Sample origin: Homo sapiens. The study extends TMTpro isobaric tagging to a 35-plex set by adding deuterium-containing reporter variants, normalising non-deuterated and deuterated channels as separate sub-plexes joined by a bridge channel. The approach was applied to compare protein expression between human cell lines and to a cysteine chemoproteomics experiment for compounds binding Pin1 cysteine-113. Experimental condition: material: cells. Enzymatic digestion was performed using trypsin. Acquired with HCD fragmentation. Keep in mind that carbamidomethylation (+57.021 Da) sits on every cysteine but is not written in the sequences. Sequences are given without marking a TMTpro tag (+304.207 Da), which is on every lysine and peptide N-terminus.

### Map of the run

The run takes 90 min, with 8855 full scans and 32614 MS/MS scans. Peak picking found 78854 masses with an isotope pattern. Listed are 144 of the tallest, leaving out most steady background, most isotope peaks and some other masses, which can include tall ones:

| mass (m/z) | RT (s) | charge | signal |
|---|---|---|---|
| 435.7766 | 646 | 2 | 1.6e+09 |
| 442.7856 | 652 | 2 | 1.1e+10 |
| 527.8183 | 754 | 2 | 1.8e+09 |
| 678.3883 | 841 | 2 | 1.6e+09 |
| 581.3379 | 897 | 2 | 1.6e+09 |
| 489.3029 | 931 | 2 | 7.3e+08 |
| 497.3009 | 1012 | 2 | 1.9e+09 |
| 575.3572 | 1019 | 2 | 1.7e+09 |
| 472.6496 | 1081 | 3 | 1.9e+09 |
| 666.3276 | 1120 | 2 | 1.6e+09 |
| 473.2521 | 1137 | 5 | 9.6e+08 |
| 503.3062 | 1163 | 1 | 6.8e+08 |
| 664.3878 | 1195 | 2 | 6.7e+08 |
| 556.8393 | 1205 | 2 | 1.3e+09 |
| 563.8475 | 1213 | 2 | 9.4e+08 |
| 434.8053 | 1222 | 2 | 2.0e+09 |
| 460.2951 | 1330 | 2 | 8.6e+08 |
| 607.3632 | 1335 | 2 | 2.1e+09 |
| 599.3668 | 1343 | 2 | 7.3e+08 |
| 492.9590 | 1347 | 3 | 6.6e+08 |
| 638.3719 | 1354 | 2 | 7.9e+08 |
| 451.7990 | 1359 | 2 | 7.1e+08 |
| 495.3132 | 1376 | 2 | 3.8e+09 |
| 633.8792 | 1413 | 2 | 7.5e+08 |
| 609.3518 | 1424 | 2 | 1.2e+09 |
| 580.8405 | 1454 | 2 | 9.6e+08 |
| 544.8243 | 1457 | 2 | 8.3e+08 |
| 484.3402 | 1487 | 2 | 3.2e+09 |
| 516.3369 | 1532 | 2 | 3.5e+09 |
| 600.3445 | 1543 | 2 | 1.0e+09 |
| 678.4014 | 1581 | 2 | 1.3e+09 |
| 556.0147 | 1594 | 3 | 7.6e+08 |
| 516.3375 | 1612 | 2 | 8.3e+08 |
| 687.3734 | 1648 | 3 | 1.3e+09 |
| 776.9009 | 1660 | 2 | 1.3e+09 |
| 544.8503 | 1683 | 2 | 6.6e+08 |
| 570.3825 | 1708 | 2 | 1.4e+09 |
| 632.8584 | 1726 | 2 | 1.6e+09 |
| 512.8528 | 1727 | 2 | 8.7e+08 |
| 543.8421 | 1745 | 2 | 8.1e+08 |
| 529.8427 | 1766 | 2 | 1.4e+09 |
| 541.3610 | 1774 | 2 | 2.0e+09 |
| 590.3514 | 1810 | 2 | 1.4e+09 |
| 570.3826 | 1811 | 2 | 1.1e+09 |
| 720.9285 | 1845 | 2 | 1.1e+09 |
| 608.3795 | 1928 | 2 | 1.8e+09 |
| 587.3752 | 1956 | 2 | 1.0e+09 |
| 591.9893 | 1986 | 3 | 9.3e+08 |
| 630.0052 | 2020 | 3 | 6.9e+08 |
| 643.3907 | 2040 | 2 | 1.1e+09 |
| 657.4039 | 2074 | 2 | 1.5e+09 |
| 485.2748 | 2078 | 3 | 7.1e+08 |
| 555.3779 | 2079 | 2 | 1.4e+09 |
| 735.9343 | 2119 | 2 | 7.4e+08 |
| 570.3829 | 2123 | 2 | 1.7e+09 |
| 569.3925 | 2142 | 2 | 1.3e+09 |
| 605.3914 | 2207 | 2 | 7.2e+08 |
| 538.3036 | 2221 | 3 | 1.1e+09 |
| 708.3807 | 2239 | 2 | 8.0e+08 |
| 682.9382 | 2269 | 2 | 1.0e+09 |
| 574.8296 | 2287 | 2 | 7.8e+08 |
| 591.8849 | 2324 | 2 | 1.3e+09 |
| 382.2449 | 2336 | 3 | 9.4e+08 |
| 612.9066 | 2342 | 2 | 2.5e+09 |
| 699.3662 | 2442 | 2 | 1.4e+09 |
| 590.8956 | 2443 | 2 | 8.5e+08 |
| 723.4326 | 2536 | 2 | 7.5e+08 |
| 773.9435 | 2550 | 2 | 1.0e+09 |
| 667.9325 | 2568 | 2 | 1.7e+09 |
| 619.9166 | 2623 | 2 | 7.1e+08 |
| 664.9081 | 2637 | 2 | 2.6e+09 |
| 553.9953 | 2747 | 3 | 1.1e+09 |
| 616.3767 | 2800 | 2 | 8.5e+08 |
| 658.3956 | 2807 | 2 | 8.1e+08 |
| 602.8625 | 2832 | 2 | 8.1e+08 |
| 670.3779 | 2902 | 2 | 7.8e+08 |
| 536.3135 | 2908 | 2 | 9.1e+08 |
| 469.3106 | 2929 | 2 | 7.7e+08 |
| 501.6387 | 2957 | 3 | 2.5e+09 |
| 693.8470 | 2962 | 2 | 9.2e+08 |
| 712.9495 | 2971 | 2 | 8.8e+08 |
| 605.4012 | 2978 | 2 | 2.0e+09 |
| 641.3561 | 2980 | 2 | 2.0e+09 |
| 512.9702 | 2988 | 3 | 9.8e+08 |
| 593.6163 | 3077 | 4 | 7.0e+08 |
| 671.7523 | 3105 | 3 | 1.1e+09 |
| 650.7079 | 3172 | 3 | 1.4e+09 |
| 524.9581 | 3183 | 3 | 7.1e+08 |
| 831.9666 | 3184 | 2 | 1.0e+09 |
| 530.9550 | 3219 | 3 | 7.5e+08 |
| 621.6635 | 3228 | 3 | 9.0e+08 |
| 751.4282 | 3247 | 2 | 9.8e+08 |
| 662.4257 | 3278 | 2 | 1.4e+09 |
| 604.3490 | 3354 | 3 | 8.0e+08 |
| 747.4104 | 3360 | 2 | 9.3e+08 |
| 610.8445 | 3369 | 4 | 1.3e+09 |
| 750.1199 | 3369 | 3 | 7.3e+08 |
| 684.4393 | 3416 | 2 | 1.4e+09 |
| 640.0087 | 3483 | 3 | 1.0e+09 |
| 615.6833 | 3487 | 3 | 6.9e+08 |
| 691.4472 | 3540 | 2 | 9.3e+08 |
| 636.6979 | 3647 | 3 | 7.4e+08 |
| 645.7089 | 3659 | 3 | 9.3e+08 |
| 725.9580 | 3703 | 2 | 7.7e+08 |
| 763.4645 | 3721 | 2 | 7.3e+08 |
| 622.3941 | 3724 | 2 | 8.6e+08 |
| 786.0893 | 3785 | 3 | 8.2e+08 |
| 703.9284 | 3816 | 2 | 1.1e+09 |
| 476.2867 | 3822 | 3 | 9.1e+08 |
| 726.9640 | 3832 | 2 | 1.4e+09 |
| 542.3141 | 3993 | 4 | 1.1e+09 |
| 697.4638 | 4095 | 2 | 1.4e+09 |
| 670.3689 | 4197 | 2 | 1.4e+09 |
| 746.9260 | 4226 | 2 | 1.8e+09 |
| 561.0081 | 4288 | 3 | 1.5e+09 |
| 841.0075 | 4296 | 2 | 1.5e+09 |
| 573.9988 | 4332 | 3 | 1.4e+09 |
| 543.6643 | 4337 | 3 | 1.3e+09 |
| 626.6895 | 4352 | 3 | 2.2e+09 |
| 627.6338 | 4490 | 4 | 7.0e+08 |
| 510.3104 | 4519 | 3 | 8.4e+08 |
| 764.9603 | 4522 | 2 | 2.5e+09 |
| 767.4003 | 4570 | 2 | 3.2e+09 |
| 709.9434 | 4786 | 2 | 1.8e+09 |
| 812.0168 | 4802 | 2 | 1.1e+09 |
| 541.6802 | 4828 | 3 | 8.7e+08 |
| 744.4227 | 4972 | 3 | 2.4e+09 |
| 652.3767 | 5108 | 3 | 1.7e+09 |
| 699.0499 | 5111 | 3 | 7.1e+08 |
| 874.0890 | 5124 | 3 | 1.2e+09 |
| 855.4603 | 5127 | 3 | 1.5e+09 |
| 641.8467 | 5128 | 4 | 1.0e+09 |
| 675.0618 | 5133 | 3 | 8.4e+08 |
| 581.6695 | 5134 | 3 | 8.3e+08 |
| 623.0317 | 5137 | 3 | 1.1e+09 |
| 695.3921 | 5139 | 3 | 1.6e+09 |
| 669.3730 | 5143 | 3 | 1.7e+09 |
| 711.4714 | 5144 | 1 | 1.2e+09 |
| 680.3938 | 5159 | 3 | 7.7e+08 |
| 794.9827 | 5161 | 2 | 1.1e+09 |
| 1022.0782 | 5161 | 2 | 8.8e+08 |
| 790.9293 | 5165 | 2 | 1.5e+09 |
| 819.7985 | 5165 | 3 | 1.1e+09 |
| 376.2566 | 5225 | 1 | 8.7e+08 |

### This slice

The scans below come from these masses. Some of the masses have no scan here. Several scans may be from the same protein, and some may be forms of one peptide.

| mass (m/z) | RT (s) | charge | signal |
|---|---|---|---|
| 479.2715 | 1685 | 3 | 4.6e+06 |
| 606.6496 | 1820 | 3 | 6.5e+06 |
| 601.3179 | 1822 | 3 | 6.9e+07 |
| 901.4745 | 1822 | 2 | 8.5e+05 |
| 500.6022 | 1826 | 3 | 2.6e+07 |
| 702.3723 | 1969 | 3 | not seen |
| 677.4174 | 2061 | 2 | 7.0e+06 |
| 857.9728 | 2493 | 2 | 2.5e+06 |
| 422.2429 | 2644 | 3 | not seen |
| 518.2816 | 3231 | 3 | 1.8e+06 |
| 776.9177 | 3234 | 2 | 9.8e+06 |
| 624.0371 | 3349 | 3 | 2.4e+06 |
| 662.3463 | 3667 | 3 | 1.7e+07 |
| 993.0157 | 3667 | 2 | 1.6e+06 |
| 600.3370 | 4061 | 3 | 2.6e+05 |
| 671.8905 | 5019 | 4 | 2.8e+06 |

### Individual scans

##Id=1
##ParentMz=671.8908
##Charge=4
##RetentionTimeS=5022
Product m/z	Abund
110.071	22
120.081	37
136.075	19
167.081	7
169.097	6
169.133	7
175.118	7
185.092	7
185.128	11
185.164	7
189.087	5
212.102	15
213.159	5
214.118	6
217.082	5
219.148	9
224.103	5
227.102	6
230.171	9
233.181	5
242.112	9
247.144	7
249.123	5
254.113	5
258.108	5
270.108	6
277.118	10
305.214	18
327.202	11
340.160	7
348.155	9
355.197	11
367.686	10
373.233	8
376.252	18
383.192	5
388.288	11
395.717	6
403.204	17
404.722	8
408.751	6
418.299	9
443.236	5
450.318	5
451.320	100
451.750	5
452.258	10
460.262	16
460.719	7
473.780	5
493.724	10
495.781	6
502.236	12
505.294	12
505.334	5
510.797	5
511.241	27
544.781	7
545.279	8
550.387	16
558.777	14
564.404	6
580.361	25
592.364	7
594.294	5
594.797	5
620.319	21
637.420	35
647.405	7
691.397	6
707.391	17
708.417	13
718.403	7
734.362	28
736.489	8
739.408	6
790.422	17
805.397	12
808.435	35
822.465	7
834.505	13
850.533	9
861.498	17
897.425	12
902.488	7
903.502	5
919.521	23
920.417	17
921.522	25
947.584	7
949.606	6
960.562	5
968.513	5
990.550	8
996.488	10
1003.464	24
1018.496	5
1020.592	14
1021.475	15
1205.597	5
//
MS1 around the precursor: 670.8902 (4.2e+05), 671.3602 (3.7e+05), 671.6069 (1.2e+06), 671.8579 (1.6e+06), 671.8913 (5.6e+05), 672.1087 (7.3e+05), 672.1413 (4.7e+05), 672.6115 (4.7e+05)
Putative peptide: SLSDTLVSTTAPSGIVNVSVK selected as M+1 (very strong, 99%)
Source protein: Protein TASOR 2 (TASOR2, Q5VWN6)
Peak labels: 224.10 = PSG-H2O internal; 242.11 = PSG internal; 305.21 = cleaved tag; 327.20 = IVN internal; 355.20 = PSGI internal; 451.32 = y1; 505.33 = b2; 550.39 = y2; 592.36 = b3; 637.42 = y3; 707.39 = b4; 736.49 = y4; 790.42 = b5-H2O; 808.44 = b5; 850.53 = y5; 921.52 = b6; 949.61 = y6; 1020.59 = b7

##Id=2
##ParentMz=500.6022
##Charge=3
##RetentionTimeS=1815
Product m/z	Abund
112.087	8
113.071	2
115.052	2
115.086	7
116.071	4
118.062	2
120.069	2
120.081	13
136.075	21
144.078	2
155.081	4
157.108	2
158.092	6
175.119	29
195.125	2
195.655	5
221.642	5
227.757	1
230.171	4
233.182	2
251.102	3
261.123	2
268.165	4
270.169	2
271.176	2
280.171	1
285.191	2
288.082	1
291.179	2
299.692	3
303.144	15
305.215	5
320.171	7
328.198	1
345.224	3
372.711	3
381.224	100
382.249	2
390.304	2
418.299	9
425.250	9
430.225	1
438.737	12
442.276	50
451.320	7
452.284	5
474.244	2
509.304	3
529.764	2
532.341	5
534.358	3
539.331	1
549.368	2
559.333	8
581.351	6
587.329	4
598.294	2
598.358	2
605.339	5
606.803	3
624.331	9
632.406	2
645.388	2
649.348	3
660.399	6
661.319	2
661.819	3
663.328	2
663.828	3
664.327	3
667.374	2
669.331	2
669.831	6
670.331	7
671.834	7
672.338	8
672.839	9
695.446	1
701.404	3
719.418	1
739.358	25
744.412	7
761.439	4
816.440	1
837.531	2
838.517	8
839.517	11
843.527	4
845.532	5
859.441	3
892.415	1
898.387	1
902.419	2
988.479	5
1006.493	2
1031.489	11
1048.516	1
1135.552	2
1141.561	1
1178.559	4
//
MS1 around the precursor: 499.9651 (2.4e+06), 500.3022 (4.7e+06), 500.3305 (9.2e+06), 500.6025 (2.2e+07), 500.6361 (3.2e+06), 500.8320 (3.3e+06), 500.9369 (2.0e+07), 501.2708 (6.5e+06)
Putative peptide: FGDDYRPGLR (very strong, 99%)
Source protein: Heparan sulfate 2-O-sulfotransferase 1 (HS2ST1, Q7LGA3)
Peak labels: 112.09 = immonium R-NH3; 120.08 = immonium F; 136.08 = immonium Y; 155.08 = PG internal; 157.11 = y1-H2O; 158.09 = y1-NH3; 175.12 = y1; 221.64 = y4^2; 268.17 = PGL internal; 271.18 = y2-NH3; 288.08 = GDD internal; 291.18 = y5-NH3^2; 299.69 = y5^2; 305.22 = cleaved tag; 320.17 = YR internal; 328.20 = y3-NH3; 345.22 = y3; 372.71 = y6-NH3^2; 381.22 = y6^2; 425.25 = y4-NH3; 430.23 = y7-NH3^2; 438.74 = y7^2; 442.28 = y4; 452.28 = b1; 474.24 = YRPG internal; 509.30 = b2; 529.76 = b6^2; 581.35 = y5-NH3; 598.29 = b8-NH3^2; 606.80 = b8^2; 624.33 = b3; 739.36 = b4; 744.41 = y6-NH3; 761.44 = y6; 859.44 = y7-NH3; 902.42 = b5; 1031.49 = y9-NH3; 1048.52 = y9

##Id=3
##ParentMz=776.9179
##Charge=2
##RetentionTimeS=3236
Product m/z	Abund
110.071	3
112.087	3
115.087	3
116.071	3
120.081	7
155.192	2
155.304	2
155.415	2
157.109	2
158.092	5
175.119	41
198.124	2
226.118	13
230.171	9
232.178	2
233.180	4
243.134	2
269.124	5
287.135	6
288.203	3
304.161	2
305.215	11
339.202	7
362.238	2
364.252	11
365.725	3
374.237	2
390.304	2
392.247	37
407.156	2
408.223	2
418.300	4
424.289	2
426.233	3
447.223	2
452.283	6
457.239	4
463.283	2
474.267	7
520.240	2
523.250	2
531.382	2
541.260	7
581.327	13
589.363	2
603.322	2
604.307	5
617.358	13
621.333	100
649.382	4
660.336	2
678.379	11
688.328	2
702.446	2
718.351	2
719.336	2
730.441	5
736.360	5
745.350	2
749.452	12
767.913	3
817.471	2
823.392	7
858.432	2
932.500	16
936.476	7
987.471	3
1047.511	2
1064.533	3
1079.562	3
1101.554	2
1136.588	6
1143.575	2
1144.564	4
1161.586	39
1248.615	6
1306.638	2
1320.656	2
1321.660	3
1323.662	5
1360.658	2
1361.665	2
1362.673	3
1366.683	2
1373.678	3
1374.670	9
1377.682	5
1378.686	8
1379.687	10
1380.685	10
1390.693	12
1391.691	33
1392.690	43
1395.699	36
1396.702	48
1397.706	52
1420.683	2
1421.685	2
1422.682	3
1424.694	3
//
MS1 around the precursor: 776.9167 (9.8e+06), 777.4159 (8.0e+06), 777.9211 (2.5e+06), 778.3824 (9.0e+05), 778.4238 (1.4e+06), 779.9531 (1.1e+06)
Putative peptide: SPQLSDFGLER (very strong, 99%)
Source protein: Spindle and kinetochore-associated protein 3 (SKA3, Q8IX90)
Peak labels: 112.09 = immonium R-NH3; 120.08 = immonium F; 157.11 = y1-H2O; 158.09 = y1-NH3; 175.12 = y1; 198.12 = PQ-CO internal; 226.12 = PQ internal; 243.13 = LE internal; 287.14 = y2-NH3; 304.16 = y2; 305.22 = cleaved tag; 339.20 = PQL internal; 364.25 = a1; 392.25 = b1; 407.16 = SDFG internal; 426.23 = PQLS internal; 447.22 = FGLE internal; 457.24 = y4-NH3; 474.27 = y4; 541.26 = PQLSD internal; 589.36 = a3; 603.32 = y5-H2O; 604.31 = y5-NH3; 617.36 = b3; 621.33 = y5; 688.33 = PQLSDF internal; 702.45 = a4; 718.35 = y6-H2O; 719.34 = y6-NH3; 730.44 = b4; 736.36 = y6; 767.91 = precursor-H2O^2; 817.47 = b5; 823.39 = y7; 932.50 = b6; 936.48 = y8; 1047.51 = y9-NH3; 1064.53 = y9; 1079.56 = b7; 1136.59 = b8; 1143.58 = y10-H2O; 1144.56 = y10-NH3; 1161.59 = y10

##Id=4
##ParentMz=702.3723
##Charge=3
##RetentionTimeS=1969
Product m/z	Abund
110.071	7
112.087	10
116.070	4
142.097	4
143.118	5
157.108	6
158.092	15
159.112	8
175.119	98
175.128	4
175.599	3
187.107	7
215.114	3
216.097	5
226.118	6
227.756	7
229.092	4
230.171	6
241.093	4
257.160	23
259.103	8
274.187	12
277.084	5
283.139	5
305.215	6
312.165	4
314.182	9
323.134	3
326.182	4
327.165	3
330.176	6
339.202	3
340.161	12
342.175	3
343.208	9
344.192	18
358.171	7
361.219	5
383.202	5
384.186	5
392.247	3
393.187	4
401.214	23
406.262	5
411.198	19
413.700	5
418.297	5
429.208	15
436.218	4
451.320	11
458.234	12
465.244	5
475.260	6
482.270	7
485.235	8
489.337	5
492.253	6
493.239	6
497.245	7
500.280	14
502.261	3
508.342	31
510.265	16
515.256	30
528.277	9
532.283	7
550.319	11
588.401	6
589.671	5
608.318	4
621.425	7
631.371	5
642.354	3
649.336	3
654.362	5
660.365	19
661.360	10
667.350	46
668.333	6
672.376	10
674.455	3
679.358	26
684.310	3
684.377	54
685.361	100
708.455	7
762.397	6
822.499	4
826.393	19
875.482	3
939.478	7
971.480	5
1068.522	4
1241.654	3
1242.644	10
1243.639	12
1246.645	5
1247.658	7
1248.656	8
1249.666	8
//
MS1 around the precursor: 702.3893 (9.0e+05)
Putative peptide: SSAEM[+15.9949]IENTNSLGK (strong, 90%)
Source protein: Zinc finger MYM-type protein 4 (ZMYM4, Q5VZL5)
Peak labels: 305.22 = cleaved tag; 392.25 = b1; 451.32 = y1; 508.34 = y2; 550.32 = b3; 621.43 = y3; 679.36 = b4; 708.46 = y4; 762.40 = b5-CH4SO; 822.50 = y5; 826.39 = b5; 875.48 = b6-CH4SO; 939.48 = b6; 1068.52 = b7

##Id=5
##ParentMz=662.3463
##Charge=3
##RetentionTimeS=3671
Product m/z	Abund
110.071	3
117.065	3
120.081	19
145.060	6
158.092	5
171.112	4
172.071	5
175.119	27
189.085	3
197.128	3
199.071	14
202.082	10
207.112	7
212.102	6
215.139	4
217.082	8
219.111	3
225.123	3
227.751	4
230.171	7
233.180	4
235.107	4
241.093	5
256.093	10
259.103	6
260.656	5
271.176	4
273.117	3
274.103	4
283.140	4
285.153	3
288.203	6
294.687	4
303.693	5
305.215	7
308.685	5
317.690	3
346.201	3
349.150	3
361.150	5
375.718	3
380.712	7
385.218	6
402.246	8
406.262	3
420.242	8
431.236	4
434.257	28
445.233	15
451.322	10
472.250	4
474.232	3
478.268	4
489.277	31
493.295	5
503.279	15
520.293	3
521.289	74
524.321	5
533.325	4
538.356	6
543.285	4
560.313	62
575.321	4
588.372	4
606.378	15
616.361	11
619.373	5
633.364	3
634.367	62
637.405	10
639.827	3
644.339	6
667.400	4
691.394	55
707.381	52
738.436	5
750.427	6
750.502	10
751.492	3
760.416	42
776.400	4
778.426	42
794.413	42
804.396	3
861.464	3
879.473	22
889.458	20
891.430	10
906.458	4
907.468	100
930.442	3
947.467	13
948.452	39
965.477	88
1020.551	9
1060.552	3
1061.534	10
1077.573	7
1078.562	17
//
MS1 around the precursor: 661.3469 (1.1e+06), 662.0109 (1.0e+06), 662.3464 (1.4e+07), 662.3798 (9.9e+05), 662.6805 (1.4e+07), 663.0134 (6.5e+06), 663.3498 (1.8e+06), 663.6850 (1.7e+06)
Putative peptide: ESIGSELGNSFASNIR (very strong, 99%)
Source protein: Zinc finger MYM-type protein 4 (ZMYM4, Q5VZL5)
Peak labels: 117.07 = GS-CO internal; 120.08 = immonium F; 145.06 = GS internal; 158.09 = y1-NH3; 171.11 = IG internal; 172.07 = GN internal; 175.12 = y1; 189.09 = SE-CO internal; 199.07 = SE-H2O internal; 202.08 = NS internal; 207.11 = SF-CO internal; 217.08 = SE internal; 219.11 = FA internal; 235.11 = SF internal; 241.09 = GNS-H2O internal; 256.09 = GSE-H2O internal; 259.10 = GNS internal; 271.18 = y2-NH3; 273.12 = ASN internal; 274.10 = GSE internal; 285.15 = LGN internal; 288.20 = y2; 305.22 = cleaved tag; 349.15 = NSF internal; 385.22 = y3-NH3; 402.25 = y3; 406.26 = a1; 434.26 = b1; 472.25 = y4-NH3; 474.23 = y9-H2O^2; 489.28 = y4; 493.30 = a2; 503.28 = b2-H2O; 521.29 = b2; 543.29 = y5-NH3; 560.31 = y5; 606.38 = a3; 616.36 = b3-H2O; 634.37 = b3; 691.39 = b4; 707.38 = y6; 750.43 = a5; 760.42 = b5-H2O; 778.43 = b5; 794.41 = y7; 879.47 = a6; 889.46 = b6-H2O; 891.43 = y8-NH3; 907.47 = b6; 947.47 = y9-H2O; 948.45 = y9-NH3; 965.48 = y9; 1020.55 = b7; 1060.55 = y10-H2O; 1061.53 = y10-NH3; 1077.57 = b8; 1078.56 = y10

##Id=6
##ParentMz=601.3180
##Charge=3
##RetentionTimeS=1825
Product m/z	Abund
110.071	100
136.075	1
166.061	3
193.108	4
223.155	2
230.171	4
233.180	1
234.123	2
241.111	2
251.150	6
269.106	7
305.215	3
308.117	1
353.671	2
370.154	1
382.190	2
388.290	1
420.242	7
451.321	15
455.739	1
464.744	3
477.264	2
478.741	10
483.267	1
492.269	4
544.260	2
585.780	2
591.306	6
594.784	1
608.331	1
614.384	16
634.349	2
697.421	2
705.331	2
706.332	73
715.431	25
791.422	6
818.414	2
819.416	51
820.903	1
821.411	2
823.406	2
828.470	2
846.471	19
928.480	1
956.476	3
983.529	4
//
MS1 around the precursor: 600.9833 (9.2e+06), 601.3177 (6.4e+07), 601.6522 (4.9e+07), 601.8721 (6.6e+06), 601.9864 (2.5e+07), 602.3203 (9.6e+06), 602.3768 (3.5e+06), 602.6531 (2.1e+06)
Putative peptide: DGNDLHMTYK (very strong, 99%)
Source protein: DnaJ homolog subfamily A member 2 (DNAJA2, O60884)
Peak labels: 110.07 = immonium H; 136.08 = immonium Y; 223.16 = LH-CO internal; 241.11 = HM-CO internal; 251.15 = LH internal; 269.11 = HM internal; 305.22 = cleaved tag; 370.15 = HMT internal; 382.19 = LHM internal; 420.24 = b1; 451.32 = y1; 477.26 = b2; 478.74 = b6^2; 483.27 = y5-H2O^2; 492.27 = y5^2; 544.26 = b7^2; 585.78 = b8-H2O^2; 591.31 = b3; 594.78 = b8^2; 614.38 = y2; 697.42 = y3-H2O; 706.33 = b4; 715.43 = y3; 791.42 = a5; 819.42 = b5; 846.47 = y4; 928.48 = a6; 956.48 = b6; 983.53 = y5

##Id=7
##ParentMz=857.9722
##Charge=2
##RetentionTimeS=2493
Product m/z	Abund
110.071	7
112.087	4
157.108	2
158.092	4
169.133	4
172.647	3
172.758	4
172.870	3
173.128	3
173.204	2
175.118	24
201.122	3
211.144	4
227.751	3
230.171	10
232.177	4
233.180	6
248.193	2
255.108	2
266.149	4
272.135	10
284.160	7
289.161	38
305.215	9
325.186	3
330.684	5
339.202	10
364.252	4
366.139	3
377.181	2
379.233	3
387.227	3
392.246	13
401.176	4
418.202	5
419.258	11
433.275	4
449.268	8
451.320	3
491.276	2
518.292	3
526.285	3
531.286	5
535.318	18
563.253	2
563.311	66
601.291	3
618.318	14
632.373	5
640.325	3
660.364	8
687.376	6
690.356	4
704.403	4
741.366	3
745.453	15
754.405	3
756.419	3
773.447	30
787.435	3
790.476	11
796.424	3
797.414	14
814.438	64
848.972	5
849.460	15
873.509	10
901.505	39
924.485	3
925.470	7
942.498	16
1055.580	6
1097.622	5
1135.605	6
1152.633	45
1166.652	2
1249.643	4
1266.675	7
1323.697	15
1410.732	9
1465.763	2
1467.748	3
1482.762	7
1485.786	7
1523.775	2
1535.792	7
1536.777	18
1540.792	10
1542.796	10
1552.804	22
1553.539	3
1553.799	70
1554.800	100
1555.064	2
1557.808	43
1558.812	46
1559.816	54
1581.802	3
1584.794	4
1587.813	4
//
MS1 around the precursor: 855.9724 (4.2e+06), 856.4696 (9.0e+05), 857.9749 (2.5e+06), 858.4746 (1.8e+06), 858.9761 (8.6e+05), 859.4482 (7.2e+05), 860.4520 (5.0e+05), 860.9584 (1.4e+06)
Putative peptide: SGNPLQPVSIENR (very strong, 99%)
Source protein: Protein TASOR 2 (TASOR2, Q5VWN6)
Peak labels: 112.09 = immonium R-NH3; 157.11 = y1-H2O; 158.09 = y1-NH3; 173.13 = SI-CO internal; 175.12 = y1; 201.12 = SI internal; 211.14 = PL internal; 266.15 = PVS-H2O internal; 272.14 = y2-NH3; 284.16 = PVS internal; 289.16 = y2; 305.22 = cleaved tag; 325.19 = NPL internal; 339.20 = PLQ internal; 364.25 = a1; 392.25 = b1; 401.18 = y3-NH3; 418.20 = y3; 449.27 = b2; 526.29 = PVSIE internal; 531.29 = y4; 535.32 = a3; 563.31 = b3; 601.29 = y5-NH3; 618.32 = y5; 640.33 = PVSIEN internal; 660.36 = b4; 745.45 = a5; 756.42 = b5-NH3; 773.45 = b5; 796.42 = y7-H2O; 797.41 = y7-NH3; 814.44 = y7; 848.97 = precursor-H2O^2; 849.46 = precursor-NH3^2; 873.51 = a6; 901.51 = b6; 924.49 = y8-H2O; 925.47 = y8-NH3; 942.50 = y8; 1055.58 = y9; 1097.62 = b8; 1135.61 = y10-NH3; 1152.63 = y10; 1166.65 = b9-H2O; 1249.64 = y11-NH3; 1266.68 = y11; 1323.70 = y12

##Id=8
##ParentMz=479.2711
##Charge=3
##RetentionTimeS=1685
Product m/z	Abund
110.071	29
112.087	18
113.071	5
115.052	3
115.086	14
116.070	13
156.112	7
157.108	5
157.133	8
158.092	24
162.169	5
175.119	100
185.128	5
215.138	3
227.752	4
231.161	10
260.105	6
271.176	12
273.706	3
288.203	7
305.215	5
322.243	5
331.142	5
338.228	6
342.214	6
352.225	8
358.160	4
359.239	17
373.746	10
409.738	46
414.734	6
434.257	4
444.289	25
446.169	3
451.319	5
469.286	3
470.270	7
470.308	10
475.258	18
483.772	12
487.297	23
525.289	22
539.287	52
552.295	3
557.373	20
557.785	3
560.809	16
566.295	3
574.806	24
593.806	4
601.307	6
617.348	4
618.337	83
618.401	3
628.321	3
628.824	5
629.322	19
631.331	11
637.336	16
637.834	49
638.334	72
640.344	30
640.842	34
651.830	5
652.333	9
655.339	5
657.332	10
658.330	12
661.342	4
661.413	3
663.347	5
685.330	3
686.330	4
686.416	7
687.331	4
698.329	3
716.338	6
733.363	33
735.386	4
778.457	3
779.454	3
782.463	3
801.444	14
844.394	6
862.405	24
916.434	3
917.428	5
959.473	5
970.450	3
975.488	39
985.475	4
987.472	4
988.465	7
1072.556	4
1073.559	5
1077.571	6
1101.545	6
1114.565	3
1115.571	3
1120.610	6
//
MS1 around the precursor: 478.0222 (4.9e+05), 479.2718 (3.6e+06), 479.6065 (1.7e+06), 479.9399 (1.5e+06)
Putative peptide: RLEDMQALR (very strong, 99%)
Source protein: Misshapen-like kinase 1 (MINK1, Q8N4C8)
Peak labels: 112.09 = immonium R-NH3; 157.11 = y1-H2O; 157.13 = AL-CO internal; 158.09 = y1-NH3; 175.12 = y1; 185.13 = AL internal; 231.16 = b1^2; 260.11 = MQ internal; 271.18 = y2-NH3; 288.20 = y2; 305.22 = cleaved tag; 331.14 = MQA internal; 342.21 = y3-NH3; 352.23 = b3^2; 358.16 = LED internal; 359.24 = y3; 409.74 = b4^2; 446.17 = DMQA internal; 469.29 = y4-H2O; 470.27 = y4-NH3; 475.26 = b5^2; 487.30 = y4; 539.29 = b6^2; 557.37 = b2-NH3; 566.30 = b7-NH3^2; 574.81 = b7^2; 601.31 = y5-NH3; 618.34 = y5; 686.42 = b3-NH3; 716.34 = y6-NH3; 733.36 = y6; 801.44 = b4-NH3; 844.39 = y7-H2O; 862.41 = y7; 975.49 = y8; 1077.57 = b6

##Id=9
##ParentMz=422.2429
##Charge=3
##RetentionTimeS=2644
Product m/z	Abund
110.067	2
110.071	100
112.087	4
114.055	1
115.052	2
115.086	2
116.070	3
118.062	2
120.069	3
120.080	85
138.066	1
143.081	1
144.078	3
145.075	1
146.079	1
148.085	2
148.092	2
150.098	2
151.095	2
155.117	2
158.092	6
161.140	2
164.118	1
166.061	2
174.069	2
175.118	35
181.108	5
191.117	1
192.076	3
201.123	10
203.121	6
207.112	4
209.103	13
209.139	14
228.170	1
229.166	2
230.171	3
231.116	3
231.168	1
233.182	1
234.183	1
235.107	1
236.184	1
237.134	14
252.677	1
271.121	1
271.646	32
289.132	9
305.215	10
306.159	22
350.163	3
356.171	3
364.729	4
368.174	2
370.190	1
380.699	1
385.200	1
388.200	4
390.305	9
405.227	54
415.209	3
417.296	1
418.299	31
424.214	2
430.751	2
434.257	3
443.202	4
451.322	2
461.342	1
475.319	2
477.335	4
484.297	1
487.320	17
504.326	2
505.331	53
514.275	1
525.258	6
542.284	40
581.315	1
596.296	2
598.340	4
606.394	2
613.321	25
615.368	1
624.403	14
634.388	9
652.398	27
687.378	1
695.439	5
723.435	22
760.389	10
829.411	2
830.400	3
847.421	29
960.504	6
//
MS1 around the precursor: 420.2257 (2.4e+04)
Putative peptide: LSFAHVMR (very strong, 99%)
Source protein: Zinc finger MYM-type protein 4 (ZMYM4, Q5VZL5)
Peak labels: 110.07 = immonium H; 112.09 = immonium R-NH3; 120.08 = immonium F; 158.09 = y1-NH3; 175.12 = y1; 181.11 = AH-CO internal; 203.12 = VM-CO internal; 207.11 = SF-CO internal; 209.10 = AH internal; 209.14 = HV-CO internal; 231.12 = VM internal; 235.11 = SF internal; 237.13 = HV internal; 271.65 = y4^2; 289.13 = y2-NH3; 305.22 = cleaved tag; 306.16 = y2; 356.17 = FAH internal; 368.17 = HVM internal; 380.70 = y6^2; 388.20 = y3-NH3; 390.31 = a1; 405.23 = y3; 415.21 = y7-H2O^2; 418.30 = b1; 424.21 = y7^2; 430.75 = b5^2; 443.20 = SFAH internal; 477.34 = a2; 487.32 = b2-H2O; 505.33 = b2; 525.26 = y4-NH3; 542.28 = y4; 596.30 = y5-NH3; 613.32 = y5; 624.40 = a3; 634.39 = b3-H2O; 652.40 = b3; 695.44 = a4; 723.44 = b4; 760.39 = y6; 829.41 = y7-H2O; 830.40 = y7-NH3; 847.42 = y7

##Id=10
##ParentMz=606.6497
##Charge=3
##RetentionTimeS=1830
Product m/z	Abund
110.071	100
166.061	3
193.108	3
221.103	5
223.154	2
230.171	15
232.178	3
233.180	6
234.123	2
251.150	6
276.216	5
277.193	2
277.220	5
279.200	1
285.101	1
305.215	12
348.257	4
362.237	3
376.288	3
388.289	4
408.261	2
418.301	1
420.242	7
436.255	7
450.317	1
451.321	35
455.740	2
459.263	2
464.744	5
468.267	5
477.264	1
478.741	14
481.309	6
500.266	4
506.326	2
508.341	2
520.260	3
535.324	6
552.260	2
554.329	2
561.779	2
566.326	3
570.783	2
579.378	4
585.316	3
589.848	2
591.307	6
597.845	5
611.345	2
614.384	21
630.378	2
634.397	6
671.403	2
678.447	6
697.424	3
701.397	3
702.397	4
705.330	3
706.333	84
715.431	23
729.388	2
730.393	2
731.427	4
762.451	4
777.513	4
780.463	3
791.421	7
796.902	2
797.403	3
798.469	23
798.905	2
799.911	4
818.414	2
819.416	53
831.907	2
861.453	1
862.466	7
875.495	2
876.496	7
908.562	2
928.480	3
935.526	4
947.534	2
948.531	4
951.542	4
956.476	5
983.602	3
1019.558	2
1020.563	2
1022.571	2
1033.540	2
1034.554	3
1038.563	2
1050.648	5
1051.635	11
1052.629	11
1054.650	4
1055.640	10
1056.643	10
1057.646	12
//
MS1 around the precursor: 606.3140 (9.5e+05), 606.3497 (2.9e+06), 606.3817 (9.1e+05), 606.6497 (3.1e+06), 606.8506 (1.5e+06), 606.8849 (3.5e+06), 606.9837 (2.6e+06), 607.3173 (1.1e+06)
Compared with scan 6, the neutral mass is about 16.00 Da heavier. Recurring here: scan 6's b3, b4, b5, b6, b6^2, y1, y2 and y3. Moved by the same mass, divided by the ion's charge: that scan's b7^2 to 552.26, y4 to 862.47, y5^2 to 500.27.
Putative peptide: DGNDLHM[+15.9949]TYK (very strong, 99%)
Source protein: DnaJ homolog subfamily A member 2 (DNAJA2, O60884)
Peak labels: 110.07 = immonium H; 223.15 = LH-CO internal; 251.15 = LH internal; 285.10 = HM[+15.9949] internal; 305.22 = cleaved tag; 420.24 = b1; 451.32 = y1; 468.27 = y5-CH4SO^2; 477.26 = b2; 478.74 = b6^2; 500.27 = y5^2; 552.26 = b7^2; 585.32 = precursor-CH4SO^3; 591.31 = b3; 614.38 = y2; 697.42 = y3-H2O; 706.33 = b4; 715.43 = y3; 791.42 = a5; 798.47 = y4-CH4SO; 819.42 = b5; 862.47 = y4; 928.48 = a6; 935.53 = y5-CH4SO; 956.48 = b6

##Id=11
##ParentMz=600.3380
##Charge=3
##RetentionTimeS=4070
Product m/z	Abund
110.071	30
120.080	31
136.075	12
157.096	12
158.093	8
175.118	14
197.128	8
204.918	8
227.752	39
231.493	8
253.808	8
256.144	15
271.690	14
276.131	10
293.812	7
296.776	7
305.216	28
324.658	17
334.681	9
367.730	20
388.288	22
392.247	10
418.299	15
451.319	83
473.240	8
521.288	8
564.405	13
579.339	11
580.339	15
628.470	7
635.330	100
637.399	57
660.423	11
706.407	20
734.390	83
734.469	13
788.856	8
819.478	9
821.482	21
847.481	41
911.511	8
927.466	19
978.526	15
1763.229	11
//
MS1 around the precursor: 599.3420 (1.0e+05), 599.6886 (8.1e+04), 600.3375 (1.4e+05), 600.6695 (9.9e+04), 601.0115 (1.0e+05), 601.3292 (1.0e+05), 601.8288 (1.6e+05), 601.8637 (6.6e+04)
Putative peptide: SENVLMSPWK (very strong, 99%)
Source protein: Protein TASOR 2 (TASOR2, Q5VWN6)
Peak labels: 305.22 = cleaved tag; 367.73 = y3^2; 392.25 = b1; 451.32 = y1; 521.29 = b2; 635.33 = b3; 637.40 = y2; 821.48 = y4; 847.48 = b5; 978.53 = b6

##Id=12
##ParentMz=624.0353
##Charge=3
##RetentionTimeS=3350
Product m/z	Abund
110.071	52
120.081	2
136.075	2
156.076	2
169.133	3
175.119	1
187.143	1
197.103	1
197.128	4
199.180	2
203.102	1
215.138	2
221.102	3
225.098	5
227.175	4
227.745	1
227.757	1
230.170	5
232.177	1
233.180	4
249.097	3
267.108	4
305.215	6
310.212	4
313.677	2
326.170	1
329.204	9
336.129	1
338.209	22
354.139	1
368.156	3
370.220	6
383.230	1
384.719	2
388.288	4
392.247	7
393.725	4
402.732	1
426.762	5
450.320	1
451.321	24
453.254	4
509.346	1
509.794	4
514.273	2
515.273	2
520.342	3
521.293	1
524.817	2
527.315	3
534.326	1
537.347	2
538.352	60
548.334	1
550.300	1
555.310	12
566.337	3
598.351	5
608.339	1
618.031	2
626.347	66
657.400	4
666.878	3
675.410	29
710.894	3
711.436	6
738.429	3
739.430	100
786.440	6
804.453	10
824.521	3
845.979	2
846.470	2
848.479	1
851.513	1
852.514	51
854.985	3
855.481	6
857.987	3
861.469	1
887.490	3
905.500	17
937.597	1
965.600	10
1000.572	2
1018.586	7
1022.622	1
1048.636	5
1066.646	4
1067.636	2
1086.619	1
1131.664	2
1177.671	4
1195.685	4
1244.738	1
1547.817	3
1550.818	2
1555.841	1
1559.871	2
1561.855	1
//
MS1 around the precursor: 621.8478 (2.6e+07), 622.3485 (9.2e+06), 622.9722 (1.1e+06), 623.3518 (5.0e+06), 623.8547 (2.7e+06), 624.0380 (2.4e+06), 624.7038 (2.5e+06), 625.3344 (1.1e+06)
Putative peptide: SYALLLTEHSK (very strong, 99%)
Source protein: Protein TASOR 2 (TASOR2, Q5VWN6)
Peak labels: 110.07 = immonium H; 136.08 = immonium Y; 187.14 = LT-CO internal; 197.10 = HS-CO internal; 197.13 = LT-H2O internal; 199.18 = LL-CO internal; 215.14 = LT internal; 225.10 = HS internal; 227.18 = LL internal; 249.10 = EH-H2O internal; 267.11 = EH internal; 305.22 = cleaved tag; 329.20 = y3-H2O^2; 336.13 = EHS-H2O internal; 338.21 = y3^2; 354.14 = EHS internal; 368.16 = TEH internal; 392.25 = b1; 393.73 = y4-H2O^2; 402.73 = y4^2; 451.32 = y1; 453.25 = y5^2; 509.79 = y6^2; 520.34 = y2-H2O; 527.32 = a2; 538.35 = y2; 555.31 = b2; 566.34 = y7^2; 598.35 = a3; 608.34 = b3-H2O; 618.03 = precursor-H2O^3; 626.35 = b3; 657.40 = y3-H2O; 666.88 = b9^2; 675.41 = y3; 711.44 = a4; 739.43 = b4; 786.44 = y4-H2O; 804.45 = y4; 824.52 = a5; 852.51 = b5; 887.49 = y5-H2O; 905.50 = y5; 965.60 = b6; 1000.57 = y6-H2O; 1018.59 = y6; 1048.64 = b7-H2O; 1066.65 = b7; 1131.66 = y7; 1177.67 = b8-H2O; 1195.69 = b8

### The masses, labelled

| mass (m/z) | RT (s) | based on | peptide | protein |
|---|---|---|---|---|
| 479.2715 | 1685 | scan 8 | RLEDMQALR | MINK1 |
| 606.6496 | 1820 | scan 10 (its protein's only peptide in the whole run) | DGNDLHM[+15.9949]TYK | DNAJA2 (rests on one peptide) |
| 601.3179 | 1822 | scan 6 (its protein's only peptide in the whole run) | DGNDLHMTYK | DNAJA2 (rests on one peptide) |
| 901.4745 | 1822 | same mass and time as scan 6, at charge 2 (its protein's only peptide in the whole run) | DGNDLHMTYK | DNAJA2 (rests on one peptide) |
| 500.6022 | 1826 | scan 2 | FGDDYRPGLR | HS2ST1 |
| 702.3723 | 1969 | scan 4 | SSAEM[+15.9949]IENTNSLGK | ZMYM4 |
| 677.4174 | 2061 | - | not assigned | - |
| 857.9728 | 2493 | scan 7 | SGNPLQPVSIENR | TASOR2 |
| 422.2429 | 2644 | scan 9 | LSFAHVMR | ZMYM4 |
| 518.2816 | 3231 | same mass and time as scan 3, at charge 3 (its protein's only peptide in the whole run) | SPQLSDFGLER | SKA3 (rests on one peptide) |
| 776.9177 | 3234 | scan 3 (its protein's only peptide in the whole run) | SPQLSDFGLER | SKA3 (rests on one peptide) |
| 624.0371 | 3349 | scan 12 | SYALLLTEHSK | TASOR2 |
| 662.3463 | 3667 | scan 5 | ESIGSELGNSFASNIR | ZMYM4 |
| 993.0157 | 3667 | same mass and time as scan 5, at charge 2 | ESIGSELGNSFASNIR | ZMYM4 |
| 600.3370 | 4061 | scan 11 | SENVLMSPWK | TASOR2 |
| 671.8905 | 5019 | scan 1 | SLSDTLVSTTAPSGIVNVSVK selected as M+1 | TASOR2 |

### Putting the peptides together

- Scans 1, 7, 11 and 12: 4 peptides of Protein TASOR 2 (TASOR2, Q5VWN6). These scans cover residues 13-22, 655-665, 1548-1560 and 1586-1606 of its 2430 residues.
- Scans 4, 5 and 9: 3 peptides of Zinc finger MYM-type protein 4 (ZMYM4, Q5VZL5). These scans cover residues 233-248, 539-552 and 1402-1409 of its 1548 residues.